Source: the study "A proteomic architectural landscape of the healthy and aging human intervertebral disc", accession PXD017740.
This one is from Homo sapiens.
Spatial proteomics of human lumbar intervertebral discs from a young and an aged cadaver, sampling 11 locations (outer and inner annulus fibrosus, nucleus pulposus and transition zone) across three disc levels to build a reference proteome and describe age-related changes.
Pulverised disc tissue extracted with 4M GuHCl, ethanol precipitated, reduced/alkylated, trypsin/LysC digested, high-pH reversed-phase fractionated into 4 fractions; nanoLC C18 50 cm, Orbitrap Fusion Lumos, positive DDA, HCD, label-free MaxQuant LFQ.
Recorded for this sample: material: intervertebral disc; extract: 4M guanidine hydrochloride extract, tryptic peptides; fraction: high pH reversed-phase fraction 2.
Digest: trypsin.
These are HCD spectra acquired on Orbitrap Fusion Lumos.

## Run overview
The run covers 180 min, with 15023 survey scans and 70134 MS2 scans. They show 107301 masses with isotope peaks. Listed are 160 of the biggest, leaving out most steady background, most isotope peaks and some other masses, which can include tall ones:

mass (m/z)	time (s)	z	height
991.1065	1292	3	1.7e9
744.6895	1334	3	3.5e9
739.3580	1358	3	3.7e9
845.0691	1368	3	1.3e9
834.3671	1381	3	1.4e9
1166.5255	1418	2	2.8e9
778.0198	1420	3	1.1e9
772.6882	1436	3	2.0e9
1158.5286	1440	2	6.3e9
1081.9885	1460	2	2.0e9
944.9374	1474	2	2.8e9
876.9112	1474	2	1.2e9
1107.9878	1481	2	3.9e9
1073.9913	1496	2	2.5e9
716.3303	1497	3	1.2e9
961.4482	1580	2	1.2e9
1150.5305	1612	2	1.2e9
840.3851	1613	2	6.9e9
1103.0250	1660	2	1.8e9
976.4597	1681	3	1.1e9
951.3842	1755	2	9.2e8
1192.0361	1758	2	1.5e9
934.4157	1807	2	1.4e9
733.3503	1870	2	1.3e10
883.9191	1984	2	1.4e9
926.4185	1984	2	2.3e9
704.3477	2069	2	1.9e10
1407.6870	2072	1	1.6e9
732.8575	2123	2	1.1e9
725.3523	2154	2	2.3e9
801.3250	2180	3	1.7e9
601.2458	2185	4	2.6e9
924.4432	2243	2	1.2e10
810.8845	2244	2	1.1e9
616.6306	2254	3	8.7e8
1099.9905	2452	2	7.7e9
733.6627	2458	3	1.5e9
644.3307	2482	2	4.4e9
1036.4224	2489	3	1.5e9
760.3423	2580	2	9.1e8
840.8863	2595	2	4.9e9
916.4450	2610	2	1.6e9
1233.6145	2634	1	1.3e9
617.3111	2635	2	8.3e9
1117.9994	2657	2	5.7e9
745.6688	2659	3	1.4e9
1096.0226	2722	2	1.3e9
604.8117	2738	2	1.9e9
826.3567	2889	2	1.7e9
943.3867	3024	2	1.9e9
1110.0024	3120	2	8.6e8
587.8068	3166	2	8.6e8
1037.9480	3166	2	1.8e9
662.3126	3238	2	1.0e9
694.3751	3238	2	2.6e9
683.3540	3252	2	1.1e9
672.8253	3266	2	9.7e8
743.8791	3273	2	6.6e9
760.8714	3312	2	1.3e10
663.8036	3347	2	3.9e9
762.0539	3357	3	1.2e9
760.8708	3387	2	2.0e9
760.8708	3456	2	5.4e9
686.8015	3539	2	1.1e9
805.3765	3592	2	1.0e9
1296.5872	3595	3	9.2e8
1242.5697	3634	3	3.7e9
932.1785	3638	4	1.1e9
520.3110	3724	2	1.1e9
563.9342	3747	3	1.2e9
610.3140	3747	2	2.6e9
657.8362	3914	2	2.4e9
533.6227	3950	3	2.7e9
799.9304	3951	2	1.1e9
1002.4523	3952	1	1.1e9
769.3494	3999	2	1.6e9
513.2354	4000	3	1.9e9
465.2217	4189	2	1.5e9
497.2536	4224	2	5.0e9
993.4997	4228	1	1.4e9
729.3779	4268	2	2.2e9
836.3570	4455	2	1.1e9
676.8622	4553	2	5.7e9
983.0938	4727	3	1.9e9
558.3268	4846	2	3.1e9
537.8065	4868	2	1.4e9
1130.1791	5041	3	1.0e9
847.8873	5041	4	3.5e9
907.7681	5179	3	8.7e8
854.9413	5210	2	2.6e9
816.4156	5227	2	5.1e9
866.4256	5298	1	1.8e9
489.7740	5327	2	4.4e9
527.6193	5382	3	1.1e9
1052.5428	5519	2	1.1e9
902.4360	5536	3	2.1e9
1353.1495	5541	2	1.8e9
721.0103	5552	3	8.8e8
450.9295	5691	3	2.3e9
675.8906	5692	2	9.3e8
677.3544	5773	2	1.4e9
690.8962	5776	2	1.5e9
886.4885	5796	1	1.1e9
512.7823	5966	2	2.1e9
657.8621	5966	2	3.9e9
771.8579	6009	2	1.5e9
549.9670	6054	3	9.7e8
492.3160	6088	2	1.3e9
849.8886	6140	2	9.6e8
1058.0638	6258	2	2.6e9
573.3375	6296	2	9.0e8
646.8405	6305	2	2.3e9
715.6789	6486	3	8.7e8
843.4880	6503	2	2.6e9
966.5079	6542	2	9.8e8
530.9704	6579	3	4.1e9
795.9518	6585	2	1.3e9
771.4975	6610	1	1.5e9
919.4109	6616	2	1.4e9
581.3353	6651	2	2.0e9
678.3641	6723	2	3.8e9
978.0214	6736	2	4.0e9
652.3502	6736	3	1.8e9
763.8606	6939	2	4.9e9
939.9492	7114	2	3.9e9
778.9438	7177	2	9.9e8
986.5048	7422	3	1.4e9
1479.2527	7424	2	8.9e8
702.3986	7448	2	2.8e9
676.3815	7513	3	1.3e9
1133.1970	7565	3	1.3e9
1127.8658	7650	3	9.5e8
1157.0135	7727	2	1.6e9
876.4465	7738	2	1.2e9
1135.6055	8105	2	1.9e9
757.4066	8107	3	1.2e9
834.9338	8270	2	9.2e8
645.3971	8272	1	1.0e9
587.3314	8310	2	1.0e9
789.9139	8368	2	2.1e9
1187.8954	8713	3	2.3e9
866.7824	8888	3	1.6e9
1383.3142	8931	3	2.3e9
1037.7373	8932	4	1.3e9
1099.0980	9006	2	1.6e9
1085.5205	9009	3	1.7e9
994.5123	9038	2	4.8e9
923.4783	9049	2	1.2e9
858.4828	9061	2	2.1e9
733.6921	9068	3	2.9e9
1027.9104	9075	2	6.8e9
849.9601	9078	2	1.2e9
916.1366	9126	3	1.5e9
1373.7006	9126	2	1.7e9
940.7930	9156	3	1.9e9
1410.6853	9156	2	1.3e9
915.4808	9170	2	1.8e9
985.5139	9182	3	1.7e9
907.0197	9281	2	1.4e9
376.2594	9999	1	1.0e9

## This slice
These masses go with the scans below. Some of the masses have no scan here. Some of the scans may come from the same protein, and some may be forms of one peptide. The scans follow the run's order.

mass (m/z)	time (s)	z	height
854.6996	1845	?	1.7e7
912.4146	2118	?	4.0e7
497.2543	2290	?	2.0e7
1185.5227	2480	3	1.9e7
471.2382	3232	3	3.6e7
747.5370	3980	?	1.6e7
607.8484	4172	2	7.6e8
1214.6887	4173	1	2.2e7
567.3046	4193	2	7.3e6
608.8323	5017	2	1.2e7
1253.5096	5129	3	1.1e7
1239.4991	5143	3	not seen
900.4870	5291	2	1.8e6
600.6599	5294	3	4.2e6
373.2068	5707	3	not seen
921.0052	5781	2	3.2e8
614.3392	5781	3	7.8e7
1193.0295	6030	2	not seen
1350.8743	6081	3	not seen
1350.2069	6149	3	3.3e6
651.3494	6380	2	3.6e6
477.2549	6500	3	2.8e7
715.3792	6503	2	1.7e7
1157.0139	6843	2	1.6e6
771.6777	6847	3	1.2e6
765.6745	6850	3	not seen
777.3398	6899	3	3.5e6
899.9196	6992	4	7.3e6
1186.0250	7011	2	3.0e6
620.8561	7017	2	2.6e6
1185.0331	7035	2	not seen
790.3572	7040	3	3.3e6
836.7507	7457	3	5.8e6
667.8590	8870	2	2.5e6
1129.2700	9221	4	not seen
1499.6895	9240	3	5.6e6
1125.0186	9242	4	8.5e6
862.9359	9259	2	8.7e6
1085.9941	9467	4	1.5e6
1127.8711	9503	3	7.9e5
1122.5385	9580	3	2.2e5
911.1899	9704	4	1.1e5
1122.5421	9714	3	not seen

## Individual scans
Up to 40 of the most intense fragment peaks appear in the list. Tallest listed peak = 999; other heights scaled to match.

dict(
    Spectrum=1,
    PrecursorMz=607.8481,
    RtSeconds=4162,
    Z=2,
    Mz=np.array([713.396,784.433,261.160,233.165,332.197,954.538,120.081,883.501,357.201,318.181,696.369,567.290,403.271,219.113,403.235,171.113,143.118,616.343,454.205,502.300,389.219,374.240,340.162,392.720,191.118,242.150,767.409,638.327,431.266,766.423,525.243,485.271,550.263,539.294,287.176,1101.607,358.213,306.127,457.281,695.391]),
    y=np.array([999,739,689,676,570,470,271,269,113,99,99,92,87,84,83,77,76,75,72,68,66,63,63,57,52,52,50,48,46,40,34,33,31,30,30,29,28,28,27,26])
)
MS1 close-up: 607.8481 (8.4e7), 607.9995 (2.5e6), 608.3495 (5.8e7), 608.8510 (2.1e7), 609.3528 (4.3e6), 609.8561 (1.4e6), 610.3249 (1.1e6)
Peak annotations:
y3 +NLK	374.240
y5 +NQ	616.343
y6^2+ +P	357.201
y7 +A	784.433
y7^2+	392.720
y8 +V	883.501
y9 +A	954.538
y10 +F	1101.607
b2 +LF	261.160
b3 +A	332.197
b4 +V	431.266
b5 +A	502.300
b7 +PN	713.396
y4-17	485.271
y7-17	767.409
b7-18	695.391
b7-17	696.369
a2	233.165
a4	403.271
internal AV-28	143.118
internal AV	171.113
internal FA-28	191.118
internal FA	219.113
internal AVA	242.150
internal FAV	318.181
internal PNQ	340.162
internal FAVA	389.219
internal PNQN	454.205
internal PNQNL	567.290
imm F	120.081
Rank 1: LFAVAPNQNLK, confident, 99%

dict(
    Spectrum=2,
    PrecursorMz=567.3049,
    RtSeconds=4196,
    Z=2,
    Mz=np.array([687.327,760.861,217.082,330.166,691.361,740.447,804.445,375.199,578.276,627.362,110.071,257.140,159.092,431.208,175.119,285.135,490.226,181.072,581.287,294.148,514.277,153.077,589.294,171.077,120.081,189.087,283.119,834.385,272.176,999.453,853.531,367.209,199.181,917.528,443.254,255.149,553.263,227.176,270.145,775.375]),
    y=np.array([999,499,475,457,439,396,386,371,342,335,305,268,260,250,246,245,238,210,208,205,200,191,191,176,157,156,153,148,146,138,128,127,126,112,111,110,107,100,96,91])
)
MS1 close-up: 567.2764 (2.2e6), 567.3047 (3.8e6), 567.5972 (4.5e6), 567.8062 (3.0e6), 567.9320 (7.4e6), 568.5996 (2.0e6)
Peak annotations:
y2 +M(+15.99)K	294.148
y3 +H	431.208
y4 +F	578.276
y5 +L	691.361
y6 +L	804.445
y7 +I	917.528
b2 +TD	217.082
b3 +I	330.166
b4 +L	443.254
y3-64	367.209
y4-64	514.277
y5-64	627.362
y6-64	740.447
y7-64	853.531
a2	189.087
imm H	110.071
imm F	120.081
Rank 1: TDILLFHM(+15.99)K, confident, 99%

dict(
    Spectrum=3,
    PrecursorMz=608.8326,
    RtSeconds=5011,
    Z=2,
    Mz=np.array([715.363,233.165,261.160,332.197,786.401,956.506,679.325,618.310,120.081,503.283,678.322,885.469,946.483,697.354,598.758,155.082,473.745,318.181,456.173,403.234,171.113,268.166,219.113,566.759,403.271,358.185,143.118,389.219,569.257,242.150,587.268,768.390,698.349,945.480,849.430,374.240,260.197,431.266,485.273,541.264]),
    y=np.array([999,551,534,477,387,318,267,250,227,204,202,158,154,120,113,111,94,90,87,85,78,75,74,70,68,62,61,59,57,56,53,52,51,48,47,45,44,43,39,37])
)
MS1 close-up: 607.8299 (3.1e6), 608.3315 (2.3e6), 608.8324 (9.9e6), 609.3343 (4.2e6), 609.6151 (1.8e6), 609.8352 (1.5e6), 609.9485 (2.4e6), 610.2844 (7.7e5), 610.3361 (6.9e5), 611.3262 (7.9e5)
Relative to scan 1, the neutral mass is about 1.97 Da heavier. Shared peaks include scan 1's b2, b3, b4 and y3. Moved by the same mass, divided by the ion's charge: scan 1's y5 to 618.310, y6^2+ to 358.185, y7 to 786.401, y8 to 885.469, y9 to 956.506.
Peak annotations:
y2 +LK	260.197
y3 +N	374.240
y4 +Q(+0.98)	503.283
y5 +N(+0.98)	618.310
y6 +P	715.363
y6^2+	358.185
y7 +A	786.401
y8 +V	885.469
y9 +A	956.506
b2 +LF	261.160
b3 +A	332.197
b4 +V	431.266
y4-18	485.273
b7-17	697.354
a2	233.165
a4	403.271
internal AV-28	143.118
internal AV	171.113
internal FA	219.113
internal AVA	242.150
internal VAP	268.166
internal FAV	318.181
internal FAVA	389.219
internal PN(+0.98)Q(+0.98)N	456.173
internal PN(+0.98)Q(+0.98)NL	569.257
imm F	120.081
Rank 1: LFAVAPN(+0.98)Q(+0.98)NLK, fairly confident, 90%; LFAVAPN(+0.98)QN(+0.98)LK, doubtful, 5%
Same sequence; the site is what is uncertain.

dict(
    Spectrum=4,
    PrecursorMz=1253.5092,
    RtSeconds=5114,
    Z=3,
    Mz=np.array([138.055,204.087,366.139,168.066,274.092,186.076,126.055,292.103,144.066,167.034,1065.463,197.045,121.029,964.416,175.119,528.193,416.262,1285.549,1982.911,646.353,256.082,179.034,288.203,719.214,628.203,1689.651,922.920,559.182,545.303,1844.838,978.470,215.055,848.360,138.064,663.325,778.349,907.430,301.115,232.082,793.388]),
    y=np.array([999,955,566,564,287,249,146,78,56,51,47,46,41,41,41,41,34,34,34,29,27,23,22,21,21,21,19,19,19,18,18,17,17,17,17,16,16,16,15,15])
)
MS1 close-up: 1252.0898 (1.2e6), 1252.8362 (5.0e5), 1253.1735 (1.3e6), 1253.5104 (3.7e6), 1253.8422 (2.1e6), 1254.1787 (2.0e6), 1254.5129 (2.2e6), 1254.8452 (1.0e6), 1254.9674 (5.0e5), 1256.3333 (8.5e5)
Peak annotations: no assignments
Rank 1: no peptide assigned

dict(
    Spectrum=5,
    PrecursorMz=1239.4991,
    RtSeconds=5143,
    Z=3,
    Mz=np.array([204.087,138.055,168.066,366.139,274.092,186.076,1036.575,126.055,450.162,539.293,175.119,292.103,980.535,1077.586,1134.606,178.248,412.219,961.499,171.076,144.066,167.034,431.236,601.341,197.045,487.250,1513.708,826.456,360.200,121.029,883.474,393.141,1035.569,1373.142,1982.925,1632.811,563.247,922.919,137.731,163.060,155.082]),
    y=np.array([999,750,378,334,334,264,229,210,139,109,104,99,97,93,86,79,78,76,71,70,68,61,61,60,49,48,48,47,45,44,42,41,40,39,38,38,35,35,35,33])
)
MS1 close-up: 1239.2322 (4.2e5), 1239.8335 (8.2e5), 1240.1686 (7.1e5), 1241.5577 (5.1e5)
Peak annotations: no assignments
Rank 1: unknown

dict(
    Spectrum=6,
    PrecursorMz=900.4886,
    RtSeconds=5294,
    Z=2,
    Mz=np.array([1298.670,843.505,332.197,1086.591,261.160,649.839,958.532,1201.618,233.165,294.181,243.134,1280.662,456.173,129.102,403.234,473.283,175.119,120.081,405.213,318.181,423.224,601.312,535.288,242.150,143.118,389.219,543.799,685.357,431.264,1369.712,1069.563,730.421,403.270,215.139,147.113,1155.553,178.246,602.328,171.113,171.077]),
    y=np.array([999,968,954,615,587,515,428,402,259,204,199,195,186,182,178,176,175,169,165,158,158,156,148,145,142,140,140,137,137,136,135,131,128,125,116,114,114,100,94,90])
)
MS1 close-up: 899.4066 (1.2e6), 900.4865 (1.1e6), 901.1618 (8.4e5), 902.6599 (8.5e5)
Relative to scan 3, this peptide measures about 583.31 Da heavier. Shared peaks include scan 3's b2, b3 and b4. Moved by the same mass, divided by the ion's charge: that scan's y2 to 843.505 (y7 here), y4 to 1086.591 (y9 here), y5 to 1201.618 (y10 here), y6 to 1298.670 (y11 here), y6^2+ to 649.839 (y11^2+ here).
Peak annotations:
y1 +R	175.119
y4 +QGL	473.283
y5 +E	602.328
y6 +K	730.421
y7 +L	843.505
y8 +N(+0.98)	958.532
y9 +Q	1086.591
y9^2+	543.799
y10 +N(+0.98)	1201.618
y10^2+	601.312
y11 +P	1298.670
y11^2+	649.839
y12 +A	1369.712
y12^2+	685.357
b2 +LF	261.160
b3 +A	332.197
b4 +V	431.264
y9-17	1069.563
y9-17^2+	535.288
y11-18	1280.662
a2	233.165
a4	403.270
internal AV-28	143.118
internal AV	171.113
internal AVA	242.150
internal FAV	318.181
internal FAVA	389.219
internal PN(+0.98)QN(+0.98)	456.173
imm F	120.081
Rank 1: LFAVAPN(+0.98)QN(+0.98)LKEQGLR, confident, 99%

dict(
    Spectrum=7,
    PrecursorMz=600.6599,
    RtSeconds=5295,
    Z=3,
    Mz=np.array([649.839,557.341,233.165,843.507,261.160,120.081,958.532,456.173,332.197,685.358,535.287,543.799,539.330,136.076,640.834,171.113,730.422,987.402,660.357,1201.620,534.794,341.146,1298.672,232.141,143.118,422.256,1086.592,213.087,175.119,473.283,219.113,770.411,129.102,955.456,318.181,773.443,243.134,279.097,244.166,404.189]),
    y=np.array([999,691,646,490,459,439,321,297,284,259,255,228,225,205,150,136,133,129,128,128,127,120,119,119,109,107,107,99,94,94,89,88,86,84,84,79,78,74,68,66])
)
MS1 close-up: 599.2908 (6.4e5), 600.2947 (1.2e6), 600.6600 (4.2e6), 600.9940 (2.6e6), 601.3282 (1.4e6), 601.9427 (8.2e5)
The same neutral mass as scan 6, in a different charge state and at about the same time. Shared peaks include that scan's y7, y8, y9, y9^2+, y10, y11, y11^2+ and y12^2+.
Peak annotations:
y1 +R	175.119
y4 +QGL	473.283
y6 +KE	730.422
y7 +L	843.507
y7^2+	422.256
y8 +N(+0.98)	958.532
y9 +Q	1086.592
y9^2+	543.799
y10 +N(+0.98)	1201.620
y11 +P	1298.672
y11^2+	649.839
y12^2+ +A	685.358
y14^2+ +AV	770.411
b2 +LF	261.160
b3 +A	332.197
y9-18^2+	534.794
y9-17^2+	535.287
y11-18^2+	640.834
a2	233.165
internal AV-28	143.118
internal AV	171.113
internal PN(+0.98)	213.087
internal FA	219.113
internal FAV	318.181
internal PN(+0.98)Q	341.146
internal PN(+0.98)QN(+0.98)	456.173
imm F	120.081
Rank 1: LFAVAPN(+0.98)QN(+0.98)LKEQGLR, confident, 98%

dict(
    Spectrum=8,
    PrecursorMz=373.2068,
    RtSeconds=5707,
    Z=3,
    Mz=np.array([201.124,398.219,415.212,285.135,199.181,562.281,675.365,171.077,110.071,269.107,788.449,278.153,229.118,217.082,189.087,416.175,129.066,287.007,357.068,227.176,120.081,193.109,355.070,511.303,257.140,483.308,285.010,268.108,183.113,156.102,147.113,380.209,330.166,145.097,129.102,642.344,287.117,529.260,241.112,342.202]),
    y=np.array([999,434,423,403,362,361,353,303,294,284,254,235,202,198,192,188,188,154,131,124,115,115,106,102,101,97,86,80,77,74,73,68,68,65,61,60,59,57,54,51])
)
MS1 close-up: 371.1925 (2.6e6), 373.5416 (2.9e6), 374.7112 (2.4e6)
Compared with scan 2, the neutral mass is about 16.00 Da lighter. Recurring here: that scan's b2 and b3. Shifted by that mass: that scan's y2 to 278.153, y3 to 415.212, y4 to 562.281, y5 to 675.365, y6 to 788.449.
Peak annotations:
y1 +K	147.113
y2 +M	278.153
y3 +H	415.212
y4 +F	562.281
y5 +L	675.365
y6 +L	788.449
b2 +TD	217.082
b3 +I	330.166
y1-18	129.102
a2	189.087
internal DIL	342.202
internal LFH	398.219
internal FHM	416.175
internal LLFH	511.303
internal LFHM	529.260
imm H	110.071
imm F	120.081
Rank 1: TDILLFHMK, confident, 99%

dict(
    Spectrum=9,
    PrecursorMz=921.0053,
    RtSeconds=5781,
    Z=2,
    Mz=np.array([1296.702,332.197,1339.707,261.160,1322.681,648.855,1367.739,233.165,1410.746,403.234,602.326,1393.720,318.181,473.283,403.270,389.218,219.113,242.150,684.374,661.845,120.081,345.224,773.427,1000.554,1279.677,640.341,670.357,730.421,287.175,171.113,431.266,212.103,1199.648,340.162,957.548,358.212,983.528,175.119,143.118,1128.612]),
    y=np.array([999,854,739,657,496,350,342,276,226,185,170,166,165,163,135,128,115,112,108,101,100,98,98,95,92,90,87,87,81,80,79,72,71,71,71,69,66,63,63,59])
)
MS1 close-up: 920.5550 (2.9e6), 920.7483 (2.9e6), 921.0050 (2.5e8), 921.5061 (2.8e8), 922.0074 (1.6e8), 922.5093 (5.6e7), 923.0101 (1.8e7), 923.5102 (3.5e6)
Relative to scan 6, the neutral mass is about 41.03 Da heavier. The peaks in common include scan 6's b2, b3, b4, y1, y4 and y5. Shifted by that mass, divided by the ion's charge: scan 6's y11 to 1339.707, y11^2+ to 670.357, y12 to 1410.746.
Peak annotations:
y1 +R	175.119
y3 +GL	345.224
y4 +Q	473.283
y5 +E	602.326
y6 +K(+43.01)	773.427
y8 +NL	1000.554
y9 +Q	1128.612
y11 +PN	1339.707
y11^2+	670.357
y12 +A	1410.746
b2 +LF	261.160
b3 +A	332.197
b4 +V	431.266
y8-17	983.528
y11-17	1322.681
y11-17^2+	661.845
y12-17	1393.720
a2	233.165
a4	403.270
internal AV-28	143.118
internal AV	171.113
internal PN	212.103
internal FA	219.113
internal AVA	242.150
internal FAV	318.181
internal PNQ	340.162
internal FAVA	389.218
imm F	120.081
Rank 1: LFAVAPNQNLK(+43.01)EQGLR, fairly confident, 85%

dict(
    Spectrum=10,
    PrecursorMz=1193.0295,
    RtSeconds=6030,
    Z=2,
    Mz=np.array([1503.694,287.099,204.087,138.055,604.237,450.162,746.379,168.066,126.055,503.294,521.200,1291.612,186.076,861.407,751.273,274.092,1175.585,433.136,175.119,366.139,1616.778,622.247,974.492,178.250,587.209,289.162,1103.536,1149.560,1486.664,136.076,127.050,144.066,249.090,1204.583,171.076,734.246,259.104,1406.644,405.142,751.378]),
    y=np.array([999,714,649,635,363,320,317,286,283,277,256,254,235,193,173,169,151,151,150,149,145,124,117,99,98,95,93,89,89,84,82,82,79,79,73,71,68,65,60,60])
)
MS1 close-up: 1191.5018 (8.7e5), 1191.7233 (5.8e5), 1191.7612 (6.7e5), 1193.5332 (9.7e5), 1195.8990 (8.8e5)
Peak annotations:
y1 +R	175.119
y2 +N	289.162
y4 +TI	503.294
y6 +QD	746.379
y7 +D	861.407
y8 +I	974.492
y9 +E	1103.536
y10 +T	1204.583
y11 +S	1291.612
y12 +D	1406.644
y13 +P	1503.694
y14 +L	1616.778
b2 +(+57.02)-ND	287.099
b3 +Y	450.162
b4 +A	521.200
b5 +T	622.247
y13-17	1486.664
b3-17	433.136
b5-18	604.237
b6-18	751.273
a2	259.104
internal TM(+15.99)	249.090
imm Y	136.076
Rank 1: (+57.02)-NDYATM(+15.99)LPDSTEIDQDTINR, leaning, 75%

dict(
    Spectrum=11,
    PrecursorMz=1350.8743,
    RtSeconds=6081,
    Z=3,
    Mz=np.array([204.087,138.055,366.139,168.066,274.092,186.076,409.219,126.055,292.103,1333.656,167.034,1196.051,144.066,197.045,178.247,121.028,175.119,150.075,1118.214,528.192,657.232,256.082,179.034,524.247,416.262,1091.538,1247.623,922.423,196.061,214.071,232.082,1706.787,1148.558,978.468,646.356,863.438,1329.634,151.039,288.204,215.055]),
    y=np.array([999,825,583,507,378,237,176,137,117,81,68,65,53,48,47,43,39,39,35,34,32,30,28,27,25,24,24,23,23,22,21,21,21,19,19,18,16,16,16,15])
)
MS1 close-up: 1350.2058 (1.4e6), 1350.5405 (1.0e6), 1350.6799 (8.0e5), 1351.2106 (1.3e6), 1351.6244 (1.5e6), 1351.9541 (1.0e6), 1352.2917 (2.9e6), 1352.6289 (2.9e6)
Peak annotations: no assignments
Rank 1: unknown

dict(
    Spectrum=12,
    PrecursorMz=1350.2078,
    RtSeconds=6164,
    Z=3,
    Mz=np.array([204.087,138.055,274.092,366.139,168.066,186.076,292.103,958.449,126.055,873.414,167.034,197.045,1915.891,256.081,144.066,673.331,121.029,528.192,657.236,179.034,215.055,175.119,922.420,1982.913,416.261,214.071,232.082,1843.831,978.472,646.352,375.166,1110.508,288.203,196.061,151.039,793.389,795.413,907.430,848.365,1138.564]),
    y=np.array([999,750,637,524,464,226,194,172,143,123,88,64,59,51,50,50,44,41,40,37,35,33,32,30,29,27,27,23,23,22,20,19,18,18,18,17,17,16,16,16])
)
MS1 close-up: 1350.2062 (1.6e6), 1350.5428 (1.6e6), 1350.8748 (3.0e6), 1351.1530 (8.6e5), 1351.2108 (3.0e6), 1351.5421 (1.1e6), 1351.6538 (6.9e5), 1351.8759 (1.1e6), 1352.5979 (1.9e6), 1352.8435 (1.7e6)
Peak annotations: no assignments
Rank 1: not identified

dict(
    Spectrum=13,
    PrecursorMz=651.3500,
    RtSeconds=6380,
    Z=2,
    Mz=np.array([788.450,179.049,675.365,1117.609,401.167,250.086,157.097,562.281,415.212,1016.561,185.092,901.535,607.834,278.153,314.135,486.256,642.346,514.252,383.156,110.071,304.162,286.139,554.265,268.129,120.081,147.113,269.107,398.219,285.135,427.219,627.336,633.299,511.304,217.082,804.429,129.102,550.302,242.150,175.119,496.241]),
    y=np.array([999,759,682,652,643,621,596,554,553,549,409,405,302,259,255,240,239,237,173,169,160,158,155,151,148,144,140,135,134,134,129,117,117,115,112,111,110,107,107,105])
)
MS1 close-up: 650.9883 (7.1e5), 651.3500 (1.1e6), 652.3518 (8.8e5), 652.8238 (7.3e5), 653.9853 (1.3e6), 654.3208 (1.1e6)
Against scan 8, this peptide measures about 184.09 Da heavier. The peaks in common include scan 8's y1, y2, y3, y4, y5 and y6. Shifted by that mass: that scan's b2 to 401.167 (b4 here), b3 to 514.252 (b5 here).
Peak annotations:
y1 +K	147.113
y2 +M	278.153
y3 +H	415.212
y4 +F	562.281
y5 +L	675.365
y6 +L	788.450
y7 +I	901.535
y8 +D	1016.561
y9 +T	1117.609
y10^2+ +P	607.834
b2 +SP	185.092
b3 +T	286.139
b4 +D	401.167
b5 +I	514.252
b6 +L	627.336
y1-18	129.102
y9-18^2+	550.302
b3-18	268.129
b4-18	383.156
b5-18	496.241
a2	157.097
a5	486.256
precursor-18^2+	642.346
internal TD	217.082
internal HM	269.107
internal FH	285.135
internal PTD	314.135
internal LFH	398.219
internal PTDI	427.219
internal LLFH	511.304
imm H	110.071
imm F	120.081
Rank 1: SPTDILLFHMK, confident, 99%

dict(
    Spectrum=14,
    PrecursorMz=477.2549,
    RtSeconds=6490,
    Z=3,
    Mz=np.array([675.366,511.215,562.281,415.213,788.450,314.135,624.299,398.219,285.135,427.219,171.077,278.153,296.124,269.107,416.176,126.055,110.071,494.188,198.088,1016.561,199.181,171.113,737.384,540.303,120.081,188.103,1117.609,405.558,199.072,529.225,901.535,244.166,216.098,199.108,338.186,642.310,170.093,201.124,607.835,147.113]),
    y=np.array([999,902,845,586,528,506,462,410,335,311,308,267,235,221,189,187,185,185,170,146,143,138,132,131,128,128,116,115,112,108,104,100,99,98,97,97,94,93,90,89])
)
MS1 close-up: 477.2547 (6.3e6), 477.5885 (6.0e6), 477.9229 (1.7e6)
Against scan 13, the neutral mass is about 128.06 Da heavier. Recurring here: that scan's y3, y4, y5, y6, y7, y8, y9 and y10^2+. Shifted by that mass: that scan's b4 to 529.225 (b5 here), b5 to 642.310 (b6 here).
Peak annotations:
y1 +K	147.113
y2 +M	278.153
y3 +H	415.213
y4 +F	562.281
y5 +L	675.366
y5^2+	338.186
y6 +L	788.450
y7 +I	901.535
y8 +D	1016.561
y9 +T	1117.609
y10^2+ +P	607.835
y10^3+	405.558
b2 +QS	216.098
b5 +PTD	529.225
b6 +I	642.310
b2-18	198.088
b2-17	199.072
b3-17	296.124
b5-18	511.215
b6-18	624.299
b7-18	737.384
a2	188.103
internal PT-28	171.113
internal PT	199.108
internal HM	269.107
internal FH	285.135
internal PTD	314.135
internal LFH	398.219
internal FHM	416.176
internal PTDI	427.219
internal PTDIL	540.303
imm H	110.071
imm F	120.081
Rank 1: QSPTDILLFHMK, confident, 99%

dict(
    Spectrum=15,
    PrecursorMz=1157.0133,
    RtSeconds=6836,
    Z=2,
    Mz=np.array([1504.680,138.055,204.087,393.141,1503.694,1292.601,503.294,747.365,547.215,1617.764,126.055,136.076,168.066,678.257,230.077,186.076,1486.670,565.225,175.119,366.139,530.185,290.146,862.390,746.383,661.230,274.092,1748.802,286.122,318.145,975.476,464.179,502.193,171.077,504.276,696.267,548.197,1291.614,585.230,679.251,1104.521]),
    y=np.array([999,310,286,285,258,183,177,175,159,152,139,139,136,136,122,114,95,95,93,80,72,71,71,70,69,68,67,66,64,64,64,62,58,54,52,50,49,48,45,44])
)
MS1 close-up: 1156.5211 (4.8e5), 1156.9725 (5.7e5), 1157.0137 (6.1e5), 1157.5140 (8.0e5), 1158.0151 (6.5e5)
Peak annotations:
y1 +R	175.119
y2 +N(+0.98)	290.146
y4 +TI	504.276
y6 +QD	747.365
y7 +D	862.390
y8 +I	975.476
y9 +E	1104.521
y11 +ST	1292.601
y13 +PD	1504.680
y14 +L	1617.764
y15 +M	1748.802
b2 +ND	230.077
b3 +Y	393.141
b4 +A	464.179
b5 +T	565.225
b6 +M	696.267
y13-18	1486.670
b5-18	547.215
b5-17	548.197
b6-18	678.257
imm Y	136.076
Rank 1: NDYATMLPDSTEIDQDTIN(+0.98)R, fairly confident, 90%; NDYATMLPDSTEIDQ(+0.98)DTINR, doubtful, 5%
Same sequence; the site is what is uncertain.

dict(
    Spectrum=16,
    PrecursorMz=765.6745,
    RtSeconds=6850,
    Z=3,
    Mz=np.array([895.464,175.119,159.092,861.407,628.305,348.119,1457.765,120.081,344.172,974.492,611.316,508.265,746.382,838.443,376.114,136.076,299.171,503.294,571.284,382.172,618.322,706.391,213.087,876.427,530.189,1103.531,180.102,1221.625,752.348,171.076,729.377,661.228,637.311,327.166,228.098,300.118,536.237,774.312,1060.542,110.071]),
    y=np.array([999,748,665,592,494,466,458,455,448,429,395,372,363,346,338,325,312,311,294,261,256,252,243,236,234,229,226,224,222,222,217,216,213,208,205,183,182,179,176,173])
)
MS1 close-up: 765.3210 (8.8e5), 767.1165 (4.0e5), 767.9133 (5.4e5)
Peak annotations:
y1 +R	175.119
y4 +TIN	503.294
y5 +D	618.322
y6 +Q	746.382
y7 +D	861.407
y8 +I	974.492
y9 +E	1103.531
y13^2+	752.348
b3 +N(-17.03)DY	376.114
y11-18^2+	637.311
b5-18	530.189
b6-18	661.228
b7-18	774.312
a3	348.119
internal PDS	300.118
imm Y	136.076
Rank 1: N(-17.03)DYATMLPDSTEIDQDTINR, tentative, 40%

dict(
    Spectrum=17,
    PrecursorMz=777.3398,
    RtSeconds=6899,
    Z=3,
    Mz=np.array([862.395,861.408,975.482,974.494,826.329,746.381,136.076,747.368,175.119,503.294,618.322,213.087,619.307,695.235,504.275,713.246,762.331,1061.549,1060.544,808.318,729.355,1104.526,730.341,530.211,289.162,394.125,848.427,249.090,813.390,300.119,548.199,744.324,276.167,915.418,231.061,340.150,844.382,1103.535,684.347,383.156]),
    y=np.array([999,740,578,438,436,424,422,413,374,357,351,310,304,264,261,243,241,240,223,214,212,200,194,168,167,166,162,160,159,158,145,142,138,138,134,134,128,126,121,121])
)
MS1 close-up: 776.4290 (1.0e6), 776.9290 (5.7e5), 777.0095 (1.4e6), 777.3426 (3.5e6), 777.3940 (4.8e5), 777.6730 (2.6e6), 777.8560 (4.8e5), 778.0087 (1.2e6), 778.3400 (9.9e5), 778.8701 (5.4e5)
Peak annotations:
y1 +R	175.119
y2 +N	289.162
y4 +TI	503.294
y5 +D	618.322
y6 +Q	746.381
y7 +D	861.408
y8 +I	974.494
y9 +E	1103.535
b2 +N(+0.98)D	231.061
b3 +Y	394.125
b6 +ATM(+15.99)	713.246
b7 +L	826.329
y6-17	729.355
y7-17	844.382
b5-18	548.199
b6-18	695.235
b7-64	762.331
b7-18	808.318
internal PD	213.087
internal TM(+15.99)	249.090
internal PDS	300.119
internal PDSTE	530.211
imm Y	136.076
Rank 1: N(+0.98)DYATM(+15.99)LPDSTEIDQDTINR selected as M+1, fairly confident, 90%

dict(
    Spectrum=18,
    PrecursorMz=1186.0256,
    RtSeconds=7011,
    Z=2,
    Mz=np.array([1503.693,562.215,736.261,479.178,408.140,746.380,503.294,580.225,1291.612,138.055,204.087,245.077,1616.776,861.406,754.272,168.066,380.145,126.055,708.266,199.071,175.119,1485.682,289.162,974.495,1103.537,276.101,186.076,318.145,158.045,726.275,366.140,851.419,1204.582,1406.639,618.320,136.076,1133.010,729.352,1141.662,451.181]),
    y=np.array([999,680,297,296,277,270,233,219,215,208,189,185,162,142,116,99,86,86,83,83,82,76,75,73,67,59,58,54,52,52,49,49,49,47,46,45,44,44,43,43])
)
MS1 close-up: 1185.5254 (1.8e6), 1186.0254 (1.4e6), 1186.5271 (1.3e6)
Peak annotations:
y1 +R	175.119
y2 +N	289.162
y4 +TI	503.294
y5 +D	618.320
y6 +Q	746.380
y7 +D	861.406
y8 +I	974.495
y9 +E	1103.537
y10 +T	1204.582
y11 +S	1291.612
y12 +D	1406.639
y13 +P	1503.693
y14 +L	1616.776
y6-17	729.352
y13-18	1485.682
internal DYAT	451.181
imm Y	136.076
Rank 1: (+43.01)-NDYATM(+15.99)LPDSTEIDQDTINR, leaning, 75%

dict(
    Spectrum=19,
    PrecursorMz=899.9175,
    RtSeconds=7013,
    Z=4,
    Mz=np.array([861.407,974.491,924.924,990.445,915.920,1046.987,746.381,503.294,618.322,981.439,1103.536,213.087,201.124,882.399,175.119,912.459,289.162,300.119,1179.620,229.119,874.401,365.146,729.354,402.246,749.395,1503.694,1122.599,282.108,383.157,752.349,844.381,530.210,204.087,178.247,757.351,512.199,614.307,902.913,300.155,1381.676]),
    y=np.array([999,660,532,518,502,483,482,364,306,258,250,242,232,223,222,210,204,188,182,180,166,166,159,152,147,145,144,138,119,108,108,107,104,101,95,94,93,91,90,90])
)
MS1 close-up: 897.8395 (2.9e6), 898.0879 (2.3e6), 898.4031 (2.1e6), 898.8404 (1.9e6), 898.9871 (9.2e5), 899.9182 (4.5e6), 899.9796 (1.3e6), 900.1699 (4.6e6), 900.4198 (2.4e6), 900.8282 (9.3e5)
Peak annotations:
y1 +R	175.119
y2 +N	289.162
y3 +I	402.246
y4 +T	503.294
y5 +D	618.322
y6 +Q	746.381
y7 +D	861.407
y8 +I	974.491
y9 +E	1103.536
y13	1503.694
y13^2+	752.349
b2 +DI	229.119
b3 +A	300.155
b13^2+	757.351
b15^2+ +YA	874.401
b16^2+ +T	924.924
b17^2+ +M	990.445
b18^2+ +L	1046.987
y6-17	729.354
y7-17	844.381
b16-18^2+	915.920
b17-18^2+	981.439
a2	201.124
internal PD	213.087
internal PDS-18	282.108
internal PDS	300.119
internal PDSTE	530.210
Rank 1: DIASTPHELYRN(+0.98)DYATMLPDSTEIDQDTINR selected as M+1, fairly confident, 90%

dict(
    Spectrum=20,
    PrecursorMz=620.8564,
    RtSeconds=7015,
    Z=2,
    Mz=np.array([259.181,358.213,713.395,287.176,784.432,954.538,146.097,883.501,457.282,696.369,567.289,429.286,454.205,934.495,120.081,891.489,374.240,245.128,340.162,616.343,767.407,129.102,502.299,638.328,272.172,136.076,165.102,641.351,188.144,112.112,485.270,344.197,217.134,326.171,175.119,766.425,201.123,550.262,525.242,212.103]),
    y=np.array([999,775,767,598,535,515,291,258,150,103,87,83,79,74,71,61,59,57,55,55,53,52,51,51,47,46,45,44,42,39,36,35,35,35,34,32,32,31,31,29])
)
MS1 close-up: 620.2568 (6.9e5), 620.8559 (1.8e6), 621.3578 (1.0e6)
Against scan 1, the neutral mass is about 26.02 Da heavier. Shared peaks include that scan's y3, y5, y7, y8 and y9. Moved by the same mass: that scan's b2 to 287.176, b3 to 358.213, b4 to 457.282.
Peak annotations:
y3 +NLK	374.240
y4 +Q	502.299
y5 +N	616.343
y6 +P	713.395
y7 +A	784.432
y8 +V	883.501
y9 +A	954.538
b2 +(+26.02)-LF	287.176
b3 +A	358.213
b4 +V	457.282
y1-18	129.102
y4-17	485.270
y6-17	696.369
y7-17	767.407
a1	112.112
a2	259.181
a4	429.286
internal PN	212.103
internal PNQ	340.162
internal PNQN	454.205
internal PNQNL	567.289
imm F	120.081
Rank 1: (+26.02)-LFAVAPNQNLK, fairly confident, 90%

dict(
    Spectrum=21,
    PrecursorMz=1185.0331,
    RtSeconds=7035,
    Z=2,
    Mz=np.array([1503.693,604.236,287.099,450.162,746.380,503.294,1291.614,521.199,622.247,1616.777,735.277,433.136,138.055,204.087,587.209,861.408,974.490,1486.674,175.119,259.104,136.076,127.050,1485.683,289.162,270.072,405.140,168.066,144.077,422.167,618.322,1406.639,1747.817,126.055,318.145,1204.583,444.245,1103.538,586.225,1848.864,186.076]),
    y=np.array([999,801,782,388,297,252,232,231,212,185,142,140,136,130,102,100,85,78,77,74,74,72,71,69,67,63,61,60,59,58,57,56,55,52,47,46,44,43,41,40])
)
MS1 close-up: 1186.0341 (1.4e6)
Peak annotations:
y1 +R	175.119
y2 +N	289.162
y4 +TI	503.294
y5 +D	618.322
y6 +Q	746.380
y7 +D	861.408
y8 +I	974.490
y9 +E	1103.538
y10 +T	1204.583
y11 +S	1291.614
y12 +D	1406.639
y13 +P	1503.693
y14 +L	1616.777
y15 +M	1747.817
y16 +T	1848.864
b2 +(+57.02)-ND	287.099
b3 +Y	450.162
b4 +A	521.199
b5 +T	622.247
y13-18	1485.683
y13-17	1486.674
b2-17	270.072
b3-17	433.136
b5-18	604.236
b6-18	735.277
a1	144.077
a2	259.104
a3	422.167
imm Y	136.076
Rank 1: (+57.02)-NDYATMLPDSTEIDQDTINR, leaning, 75%

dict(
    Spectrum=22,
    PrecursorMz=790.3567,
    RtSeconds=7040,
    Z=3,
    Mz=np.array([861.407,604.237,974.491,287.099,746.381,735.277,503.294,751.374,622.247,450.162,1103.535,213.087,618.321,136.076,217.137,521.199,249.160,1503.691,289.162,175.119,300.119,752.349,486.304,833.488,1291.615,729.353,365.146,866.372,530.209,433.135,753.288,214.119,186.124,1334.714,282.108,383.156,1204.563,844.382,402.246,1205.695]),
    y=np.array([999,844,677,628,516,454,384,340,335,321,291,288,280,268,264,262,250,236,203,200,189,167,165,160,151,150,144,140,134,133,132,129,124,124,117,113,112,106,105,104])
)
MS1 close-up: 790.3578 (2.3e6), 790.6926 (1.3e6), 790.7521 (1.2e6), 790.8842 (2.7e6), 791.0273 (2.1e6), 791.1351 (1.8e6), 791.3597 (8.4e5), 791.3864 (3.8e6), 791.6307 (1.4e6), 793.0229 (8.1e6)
Peak annotations:
y1 +R	175.119
y2 +N	289.162
y3 +I	402.246
y4 +T	503.294
y5 +D	618.321
y6 +Q	746.381
y7 +D	861.407
y8 +I	974.491
y9 +E	1103.535
y11 +ST	1291.615
y13 +PD	1503.691
y13^2+	752.349
b2 +(+57.02)-ND	287.099
b3 +Y	450.162
b4 +A	521.199
b5 +T	622.247
b6 +M	753.288
b7 +L	866.372
y6-17	729.353
y7-17	844.382
b3-17	433.135
b5-18	604.237
b6-18	735.277
internal PD	213.087
internal PDS-18	282.108
internal PDS	300.119
internal PDSTE	530.209
imm Y	136.076
Rank 1: (+57.02)-NDYATMLPDSTEIDQDTINR, leaning, 75%

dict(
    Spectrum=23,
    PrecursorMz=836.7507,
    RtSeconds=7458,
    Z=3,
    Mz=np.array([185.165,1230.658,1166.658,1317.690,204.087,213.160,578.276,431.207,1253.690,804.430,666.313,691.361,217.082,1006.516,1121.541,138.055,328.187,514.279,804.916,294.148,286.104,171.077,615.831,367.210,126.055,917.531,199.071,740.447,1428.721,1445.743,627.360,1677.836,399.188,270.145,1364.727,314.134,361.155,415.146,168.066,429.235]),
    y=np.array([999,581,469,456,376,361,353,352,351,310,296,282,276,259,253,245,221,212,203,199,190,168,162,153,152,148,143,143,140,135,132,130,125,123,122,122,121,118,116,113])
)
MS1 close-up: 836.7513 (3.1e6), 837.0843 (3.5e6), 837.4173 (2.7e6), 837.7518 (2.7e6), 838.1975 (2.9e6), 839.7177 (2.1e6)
Relative to scan 2, this peptide measures about 1374.64 Da heavier. The peaks in common include that scan's y2, y3, y4, y5 and y7.
Peak annotations:
y2 +M(+15.99)K	294.148
y3 +H	431.207
y4 +F	578.276
y5 +L	691.361
y7 +IL	917.531
y10 +PTD	1230.658
y10^2+	615.831
y11 +S	1317.690
y12 +Q	1445.743
y14 +TM	1677.836
b2 +VL	213.160
b3 +D	328.187
b4 +T	429.235
y3-64	367.210
y4-64	514.279
y5-64	627.360
y6-64	740.447
y10-64	1166.658
y11-64	1253.690
y12-17	1428.721
a2	185.165
internal DT-18	199.071
internal DT	217.082
internal PTD	314.134
internal TMQ	361.155
Rank 1: VLDTSESVTMQSPTDILLFHM(+15.99)K, confident, 99%

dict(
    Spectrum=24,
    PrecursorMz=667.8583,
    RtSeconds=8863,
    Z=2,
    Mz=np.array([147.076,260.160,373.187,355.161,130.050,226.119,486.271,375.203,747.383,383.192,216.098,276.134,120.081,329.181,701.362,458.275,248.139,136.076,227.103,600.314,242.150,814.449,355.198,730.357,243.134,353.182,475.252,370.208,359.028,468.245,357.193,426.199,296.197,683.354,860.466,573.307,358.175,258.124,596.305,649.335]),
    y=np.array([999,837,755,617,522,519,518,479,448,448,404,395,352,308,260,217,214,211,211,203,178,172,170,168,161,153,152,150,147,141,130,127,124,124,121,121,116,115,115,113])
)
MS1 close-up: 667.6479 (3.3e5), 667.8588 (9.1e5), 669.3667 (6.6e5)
Peak annotations:
y1 +Q	147.076
y2 +L	260.160
y4 +SQ	475.252
b2 +QF	276.134
b3 +V	375.203
b5 +PQ	600.314
b6 +F	747.383
b7 +I	860.466
y1-17	130.050
y2-18	242.150
y2-17	243.134
y3-18	370.208
b2-18	258.124
b3-18	357.193
b3-17	358.175
b6-17	730.357
a2	248.139
internal SQ	216.098
internal PQ	226.119
internal ISQ	329.181
internal PQF	373.187
internal PQFI	486.271
internal PQFIS	573.307
internal PQFISQ	701.362
imm F	120.081
Rank 1: QFVPQFISQLQ, confident, 99%

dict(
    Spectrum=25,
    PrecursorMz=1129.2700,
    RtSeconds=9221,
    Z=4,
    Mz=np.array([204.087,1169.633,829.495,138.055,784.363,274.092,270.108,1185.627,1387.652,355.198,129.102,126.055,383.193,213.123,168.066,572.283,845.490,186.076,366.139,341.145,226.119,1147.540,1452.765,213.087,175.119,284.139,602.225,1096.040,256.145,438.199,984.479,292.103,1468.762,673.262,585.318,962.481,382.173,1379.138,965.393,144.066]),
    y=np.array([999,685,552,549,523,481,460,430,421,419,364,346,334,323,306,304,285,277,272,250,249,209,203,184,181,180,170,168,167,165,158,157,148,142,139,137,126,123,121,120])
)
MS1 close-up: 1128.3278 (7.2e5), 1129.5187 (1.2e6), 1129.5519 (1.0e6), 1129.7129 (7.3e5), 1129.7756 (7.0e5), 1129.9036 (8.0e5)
Peak annotations:
y1 +R	175.119
y7	829.495
y11	1169.633
y11^2+	585.318
y13 +PW	1452.765
b8	965.393
Rank 1: FIDDMEDVLC(+57.02)P(+15.99)DPQIVC(+57.02)PDLPC(+57.02)QTDAPWPGGEPPVTFLR selected as M+1, doubtful, 10%; FIDDMEDVLC(+57.02)PDP(+15.99)QIVC(+57.02)PDLPC(+57.02)QTDAPWPGGEPPVTFLR selected as M+1, doubtful, 10%; FIDDMEDVLC(+57.02)PDPQIVC(+57.02)PDLPC(+57.02)QTDAPWP(+15.99)GGEPPVTFLR selected as M+1, doubtful, 10%; FIDDMEDVLC(+57.02)PDPQIVC(+57.02)P(+15.99)DLPC(+57.02)QTDAPWPGGEPPVTFLR selected as M+1, doubtful, 10%
Same sequence; the site is what is uncertain.

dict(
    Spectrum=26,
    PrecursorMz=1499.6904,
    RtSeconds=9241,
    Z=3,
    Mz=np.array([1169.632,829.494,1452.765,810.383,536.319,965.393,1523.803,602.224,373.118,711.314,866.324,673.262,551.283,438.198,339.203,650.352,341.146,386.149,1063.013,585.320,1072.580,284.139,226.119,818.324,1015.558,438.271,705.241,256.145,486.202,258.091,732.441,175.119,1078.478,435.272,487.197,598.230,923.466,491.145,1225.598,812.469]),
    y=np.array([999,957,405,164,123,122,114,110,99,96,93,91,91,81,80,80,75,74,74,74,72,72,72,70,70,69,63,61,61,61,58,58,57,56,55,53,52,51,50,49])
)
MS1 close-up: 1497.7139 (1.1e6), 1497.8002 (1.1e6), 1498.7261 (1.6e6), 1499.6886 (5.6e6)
Peak annotations:
y1 +R	175.119
y3 +FL	435.272
y4 +T	536.319
y6 +PV	732.441
y7 +P	829.494
y9 +GE	1015.558
y10 +G	1072.580
y11 +P	1169.632
y11^2+	585.320
y13 +PW	1452.765
y14 +A	1523.803
y19^2+	1063.013
y22^2+ +PDL	1225.598
b7	866.324
b8 +V	965.393
b9 +L	1078.478
y7-17	812.469
internal PQ	226.119
internal PW-28	256.145
internal C(+57.02)P	258.091
internal PW	284.139
internal PQI	339.203
internal DPQ	341.146
internal C(+57.02)PD	373.118
internal PC(+57.02)Q	386.149
internal PDPQ	438.198
internal PQIV	438.271
internal LC(+57.02)PD	486.202
internal PC(+57.02)QT	487.197
internal DDME	491.145
internal PDPQI	551.283
internal PC(+57.02)QTD	602.224
internal PDPQIV	650.352
internal PC(+57.02)QTDA	673.262
internal PDLPC(+57.02)Q	711.314
Rank 1: FIDDMEDVLC(+57.02)PDPQIVC(+57.02)PDLPC(+57.02)QTDAPWPGGEPPVTFLR, fairly confident, 90%

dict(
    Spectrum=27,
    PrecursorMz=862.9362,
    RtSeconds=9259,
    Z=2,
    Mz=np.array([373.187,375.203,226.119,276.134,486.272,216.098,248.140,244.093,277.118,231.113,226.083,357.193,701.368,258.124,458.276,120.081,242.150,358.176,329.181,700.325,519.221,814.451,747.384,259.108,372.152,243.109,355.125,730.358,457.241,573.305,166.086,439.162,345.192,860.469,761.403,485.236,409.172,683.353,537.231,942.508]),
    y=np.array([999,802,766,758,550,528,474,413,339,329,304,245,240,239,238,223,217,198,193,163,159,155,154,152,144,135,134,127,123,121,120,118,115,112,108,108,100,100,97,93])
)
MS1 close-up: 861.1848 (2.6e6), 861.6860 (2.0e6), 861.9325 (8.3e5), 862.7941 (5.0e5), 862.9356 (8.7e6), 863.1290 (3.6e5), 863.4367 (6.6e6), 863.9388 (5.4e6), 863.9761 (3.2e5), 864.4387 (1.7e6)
Compared with scan 24, this peptide measures about 390.16 Da heavier. Shared peaks include scan 24's b2, b3, b6 and b7. Shifted by that mass: scan 24's y1 to 537.231 (y4 here).
Peak annotations:
y1 +F	166.086
y3 +NE	409.172
y4 +Q	537.231
b2 +QF	276.134
b3 +V	375.203
b6 +PQF	747.384
b7 +I	860.469
y2-18	277.118
y4-18	519.221
b2-18	258.124
b2-17	259.108
b3-18	357.193
b3-17	358.176
b6-17	730.358
a2	248.140
internal SQ	216.098
internal NE-18	226.083
internal PQ	226.119
internal QL	242.150
internal QN	243.109
internal NE	244.093
internal ISQ	329.181
internal QNE	372.152
internal PQF	373.187
internal SQLQ	457.241
internal LQNE	485.236
internal PQFI	486.272
internal PQFIS	573.305
internal PQFISQ	701.368
imm F	120.081
Rank 1: QFVPQFISQLQNEF, confident, 99%

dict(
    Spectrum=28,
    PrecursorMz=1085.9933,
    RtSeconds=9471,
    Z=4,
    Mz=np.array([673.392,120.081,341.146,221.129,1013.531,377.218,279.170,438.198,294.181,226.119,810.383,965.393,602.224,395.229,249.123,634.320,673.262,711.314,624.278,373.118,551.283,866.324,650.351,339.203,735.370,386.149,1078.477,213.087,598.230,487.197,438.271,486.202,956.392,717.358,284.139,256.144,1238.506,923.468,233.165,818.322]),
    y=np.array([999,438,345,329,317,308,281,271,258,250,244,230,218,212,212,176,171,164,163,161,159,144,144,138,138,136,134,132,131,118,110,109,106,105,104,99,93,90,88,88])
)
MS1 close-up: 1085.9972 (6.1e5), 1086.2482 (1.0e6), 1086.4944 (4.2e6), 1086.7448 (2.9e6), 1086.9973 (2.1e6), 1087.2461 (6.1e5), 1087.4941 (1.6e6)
Relative to scan 26, the neutral mass is about 156.11 Da lighter. Shared peaks include that scan's b7, b8 and b9. Moved by the same mass: scan 26's y3 to 279.170 (y2 here), y7 to 673.392 (y6 here), y11 to 1013.531 (y10 here).
Peak annotations:
y2 +FL	279.170
y6	673.392
y10	1013.531
b7	866.324
b8 +V	965.393
b9 +L	1078.477
b10 +C(+57.02)	1238.506
a2	233.165
internal PPV	294.181
internal PQI	339.203
internal DPQ	341.146
internal C(+57.02)PD	373.118
internal PC(+57.02)Q	386.149
internal PPVT	395.229
internal PDPQ	438.198
internal PQIV	438.271
internal LC(+57.02)PD	486.202
internal PC(+57.02)QT	487.197
internal PDPQI	551.283
internal PC(+57.02)QTD	602.224
internal PWPGGE	624.278
internal PDPQIV	650.351
internal PC(+57.02)QTDA	673.262
internal PDLPC(+57.02)Q	711.314
imm F	120.081
Rank 1: FIDDMEDVLC(+57.02)PDPQIVC(+57.02)PDLPC(+57.02)QTDAPWPGGEPPVTFL, tentative, 60%

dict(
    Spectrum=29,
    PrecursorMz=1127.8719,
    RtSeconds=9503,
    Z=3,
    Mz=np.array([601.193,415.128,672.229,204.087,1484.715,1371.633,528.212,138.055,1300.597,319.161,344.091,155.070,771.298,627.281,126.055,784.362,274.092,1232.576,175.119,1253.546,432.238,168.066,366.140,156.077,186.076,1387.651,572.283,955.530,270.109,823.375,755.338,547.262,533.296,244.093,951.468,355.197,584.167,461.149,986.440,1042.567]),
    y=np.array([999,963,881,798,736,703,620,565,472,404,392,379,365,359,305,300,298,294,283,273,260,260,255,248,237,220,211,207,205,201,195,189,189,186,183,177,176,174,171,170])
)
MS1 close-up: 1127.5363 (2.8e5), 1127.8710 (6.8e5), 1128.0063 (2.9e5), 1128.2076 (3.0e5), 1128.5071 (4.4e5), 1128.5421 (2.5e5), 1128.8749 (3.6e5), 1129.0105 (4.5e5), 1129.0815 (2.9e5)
Peak annotations:
y1 +H	156.077
y8	955.530
y9 +S	1042.567
b7	823.375
b8 +Y	986.440
b10 +FV	1232.576
Rank 1: TDC(+57.02)PIHVYFVLDTSESVTM(+15.99)QSPTDILLFH, tentative, 60%

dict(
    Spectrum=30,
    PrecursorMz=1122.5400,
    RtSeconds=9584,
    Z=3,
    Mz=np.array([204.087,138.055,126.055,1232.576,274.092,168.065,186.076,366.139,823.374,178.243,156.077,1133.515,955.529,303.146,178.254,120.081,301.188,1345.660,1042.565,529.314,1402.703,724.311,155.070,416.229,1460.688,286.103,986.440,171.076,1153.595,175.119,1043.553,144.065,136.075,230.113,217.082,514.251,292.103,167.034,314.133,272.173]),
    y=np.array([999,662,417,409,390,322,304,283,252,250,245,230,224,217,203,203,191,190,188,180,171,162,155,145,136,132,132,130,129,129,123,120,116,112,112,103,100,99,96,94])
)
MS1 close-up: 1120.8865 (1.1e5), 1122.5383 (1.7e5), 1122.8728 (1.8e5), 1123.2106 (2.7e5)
Peak annotations:
y1 +H	156.077
y2 +F	303.146
y3 +L	416.229
y4 +L	529.314
y8	955.529
y9 +S	1042.565
y12 +TMQ	1402.703
b2 +TD	217.082
b6	724.311
b7 +V	823.374
b8 +Y	986.440
b9 +F	1133.515
b10 +V	1232.576
b11 +L	1345.660
b12 +D	1460.688
y10-17	1153.595
internal PTD	314.133
imm F	120.081
imm Y	136.075
Rank 1: TDC(+57.02)PIHVYFVLDTSESVTMQSPTDILLFH, confident, 98%

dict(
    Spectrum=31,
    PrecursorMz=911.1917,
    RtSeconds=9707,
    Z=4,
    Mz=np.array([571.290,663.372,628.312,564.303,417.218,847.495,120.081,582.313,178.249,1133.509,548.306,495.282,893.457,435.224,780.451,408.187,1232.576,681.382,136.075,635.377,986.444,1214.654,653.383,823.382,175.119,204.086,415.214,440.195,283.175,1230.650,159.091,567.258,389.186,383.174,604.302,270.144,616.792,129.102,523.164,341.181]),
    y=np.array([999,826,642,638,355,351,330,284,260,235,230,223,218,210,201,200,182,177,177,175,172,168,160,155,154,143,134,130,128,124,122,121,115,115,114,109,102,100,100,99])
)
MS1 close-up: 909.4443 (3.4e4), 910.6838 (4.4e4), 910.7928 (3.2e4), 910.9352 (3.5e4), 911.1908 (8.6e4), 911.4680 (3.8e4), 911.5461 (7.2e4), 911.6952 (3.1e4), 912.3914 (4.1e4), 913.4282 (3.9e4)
Peak annotations:
y3 +HMK	415.214
y10	1214.654
b7	823.382
b8 +Y	986.444
b9 +F	1133.509
b9^2+	567.258
b10 +V	1232.576
b10^2+	616.792
y1-18	129.102
imm F	120.081
imm Y	136.075
Rank 1: TDC(+57.02)PIHVYFVLDTSESVTM(+15.99)QSPTDILLFHMK selected as M+1, tentative, 45%; TDC(+57.02)PIHVYFVLDTSESVTMQSP(+15.99)TDILLFHMK selected as M+1, doubtful, 10%
Same sequence; the site is what is uncertain.

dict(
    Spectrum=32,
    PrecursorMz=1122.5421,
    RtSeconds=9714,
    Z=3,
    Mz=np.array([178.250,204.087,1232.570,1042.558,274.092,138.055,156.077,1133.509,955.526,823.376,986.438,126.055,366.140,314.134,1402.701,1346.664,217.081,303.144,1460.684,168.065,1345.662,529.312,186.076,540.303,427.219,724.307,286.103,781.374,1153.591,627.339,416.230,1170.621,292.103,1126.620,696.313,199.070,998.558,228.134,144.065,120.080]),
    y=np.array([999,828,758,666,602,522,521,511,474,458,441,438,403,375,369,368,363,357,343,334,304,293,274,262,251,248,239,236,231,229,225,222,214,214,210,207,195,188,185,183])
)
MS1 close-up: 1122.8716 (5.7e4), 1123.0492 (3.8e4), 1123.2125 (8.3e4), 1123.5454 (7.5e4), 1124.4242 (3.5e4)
The same precursor as scan 30, but 2 min later. Shared peaks include that scan's b12, y1, y2, y3, y4, y8, y9 and y12.
Peak annotations:
y1 +H	156.077
y2 +F	303.144
y3 +L	416.230
y4 +L	529.312
y8	955.526
y9 +S	1042.558
y10 +Q	1170.621
y12 +TM	1402.701
b2 +TD	217.081
b6	724.307
b7 +V	823.376
b8 +Y	986.438
b9 +F	1133.509
b10 +V	1232.570
b11 +L	1345.662
b12 +D	1460.684
b13^2+ +T	781.374
y10-17	1153.591
b2-18	199.070
a6	696.313
internal PTD	314.134
internal PTDI	427.219
internal PTDIL	540.303
imm F	120.080
b11 isotope	1346.664
Rank 1: TDC(+57.02)PIHVYFVLDTSESVTMQSPTDILLFH, confident, 99%

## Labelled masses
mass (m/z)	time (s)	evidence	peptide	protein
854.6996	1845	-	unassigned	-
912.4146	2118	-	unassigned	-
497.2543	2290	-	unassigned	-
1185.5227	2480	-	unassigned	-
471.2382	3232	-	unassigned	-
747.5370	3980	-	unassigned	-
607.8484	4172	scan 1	LFAVAPNQNLK	COL6A2
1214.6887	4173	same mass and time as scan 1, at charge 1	LFAVAPNQNLK	COL6A2
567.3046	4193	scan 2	TDILLFHM(+15.99)K	COL6A2
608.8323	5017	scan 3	LFAVAPN(+0.98)Q(+0.98)NLK (site uncertain)	COL6A2
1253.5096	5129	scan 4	unassigned	-
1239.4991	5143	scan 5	unassigned	-
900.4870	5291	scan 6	LFAVAPN(+0.98)QN(+0.98)LKEQGLR	COL6A2
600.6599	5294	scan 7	LFAVAPN(+0.98)QN(+0.98)LKEQGLR	COL6A2
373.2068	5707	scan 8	TDILLFHMK	COL6A2
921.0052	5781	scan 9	LFAVAPNQNLK(+43.01)EQGLR	COL6A2
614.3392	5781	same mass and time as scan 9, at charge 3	LFAVAPNQNLK(+43.01)EQGLR	COL6A2
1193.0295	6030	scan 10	(+57.02)-NDYATM(+15.99)LPDSTEIDQDTINR (uncertain)	COL6A2, if the peptide is right
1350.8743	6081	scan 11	unassigned	-
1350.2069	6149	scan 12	unassigned	-
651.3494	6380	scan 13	SPTDILLFHMK	COL6A2
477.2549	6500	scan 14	QSPTDILLFHMK	COL6A2
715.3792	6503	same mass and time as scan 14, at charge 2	QSPTDILLFHMK	COL6A2
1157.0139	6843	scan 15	NDYATMLPDSTEIDQDTIN(+0.98)R (site uncertain)	COL6A2
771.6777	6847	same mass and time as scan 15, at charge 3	NDYATMLPDSTEIDQDTIN(+0.98)R (site uncertain)	COL6A2
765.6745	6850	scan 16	N(-17.03)DYATMLPDSTEIDQDTINR (only a guess)	COL6A2, if the peptide is right
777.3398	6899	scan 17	N(+0.98)DYATM(+15.99)LPDSTEIDQDTINR selected as M+1	COL6A2
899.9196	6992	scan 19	DIASTPHELYRN(+0.98)DYATMLPDSTEIDQDTINR selected as M+1	COL6A2
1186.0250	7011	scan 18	(+43.01)-NDYATM(+15.99)LPDSTEIDQDTINR (uncertain)	COL6A2, if the peptide is right
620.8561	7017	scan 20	(+26.02)-LFAVAPNQNLK	COL6A2
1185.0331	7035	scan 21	(+57.02)-NDYATMLPDSTEIDQDTINR (uncertain)	COL6A2, if the peptide is right
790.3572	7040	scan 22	(+57.02)-NDYATMLPDSTEIDQDTINR (uncertain)	COL6A2, if the peptide is right
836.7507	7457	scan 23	VLDTSESVTMQSPTDILLFHM(+15.99)K	COL6A2
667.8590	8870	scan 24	QFVPQFISQLQ	COL6A2
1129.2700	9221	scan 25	FIDDMEDVLC(+57.02)P(+15.99)DPQIVC(+57.02)PDLPC(+57.02)QTDAPWPGGEPPVTFLR selected as M+1 (only a guess)	a variant or close relative of COL6A2, if the peptide is right
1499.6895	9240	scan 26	FIDDMEDVLC(+57.02)PDPQIVC(+57.02)PDLPC(+57.02)QTDAPWPGGEPPVTFLR	a variant or close relative of COL6A2
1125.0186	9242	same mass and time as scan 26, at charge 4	FIDDMEDVLC(+57.02)PDPQIVC(+57.02)PDLPC(+57.02)QTDAPWPGGEPPVTFLR	a variant or close relative of COL6A2
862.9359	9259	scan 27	QFVPQFISQLQNEF	COL6A2
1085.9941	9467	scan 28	FIDDMEDVLC(+57.02)PDPQIVC(+57.02)PDLPC(+57.02)QTDAPWPGGEPPVTFL (uncertain)	a variant or close relative of COL6A2, if the peptide is right
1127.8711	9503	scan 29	TDC(+57.02)PIHVYFVLDTSESVTM(+15.99)QSPTDILLFH (uncertain)	COL6A2, if the peptide is right
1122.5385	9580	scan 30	TDC(+57.02)PIHVYFVLDTSESVTMQSPTDILLFH	COL6A2
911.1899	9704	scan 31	TDC(+57.02)PIHVYFVLDTSESVTM(+15.99)QSPTDILLFHMK selected as M+1 (only a guess)	COL6A2, if the peptide is right
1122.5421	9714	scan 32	TDC(+57.02)PIHVYFVLDTSESVTMQSPTDILLFH	COL6A2

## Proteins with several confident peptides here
- Scans 1, 2, 3, 6, 7, 8, 9, 13, 14, 15, 17, 19, 20, 23, 24, 26, 27, 30 and 32: 12 peptides of Collagen alpha-2(VI) chain (COL6A2, P12110) or of its close relatives. Scans 10, 16, 18, 21, 22, 25, 28, 29 and 31 may belong here too.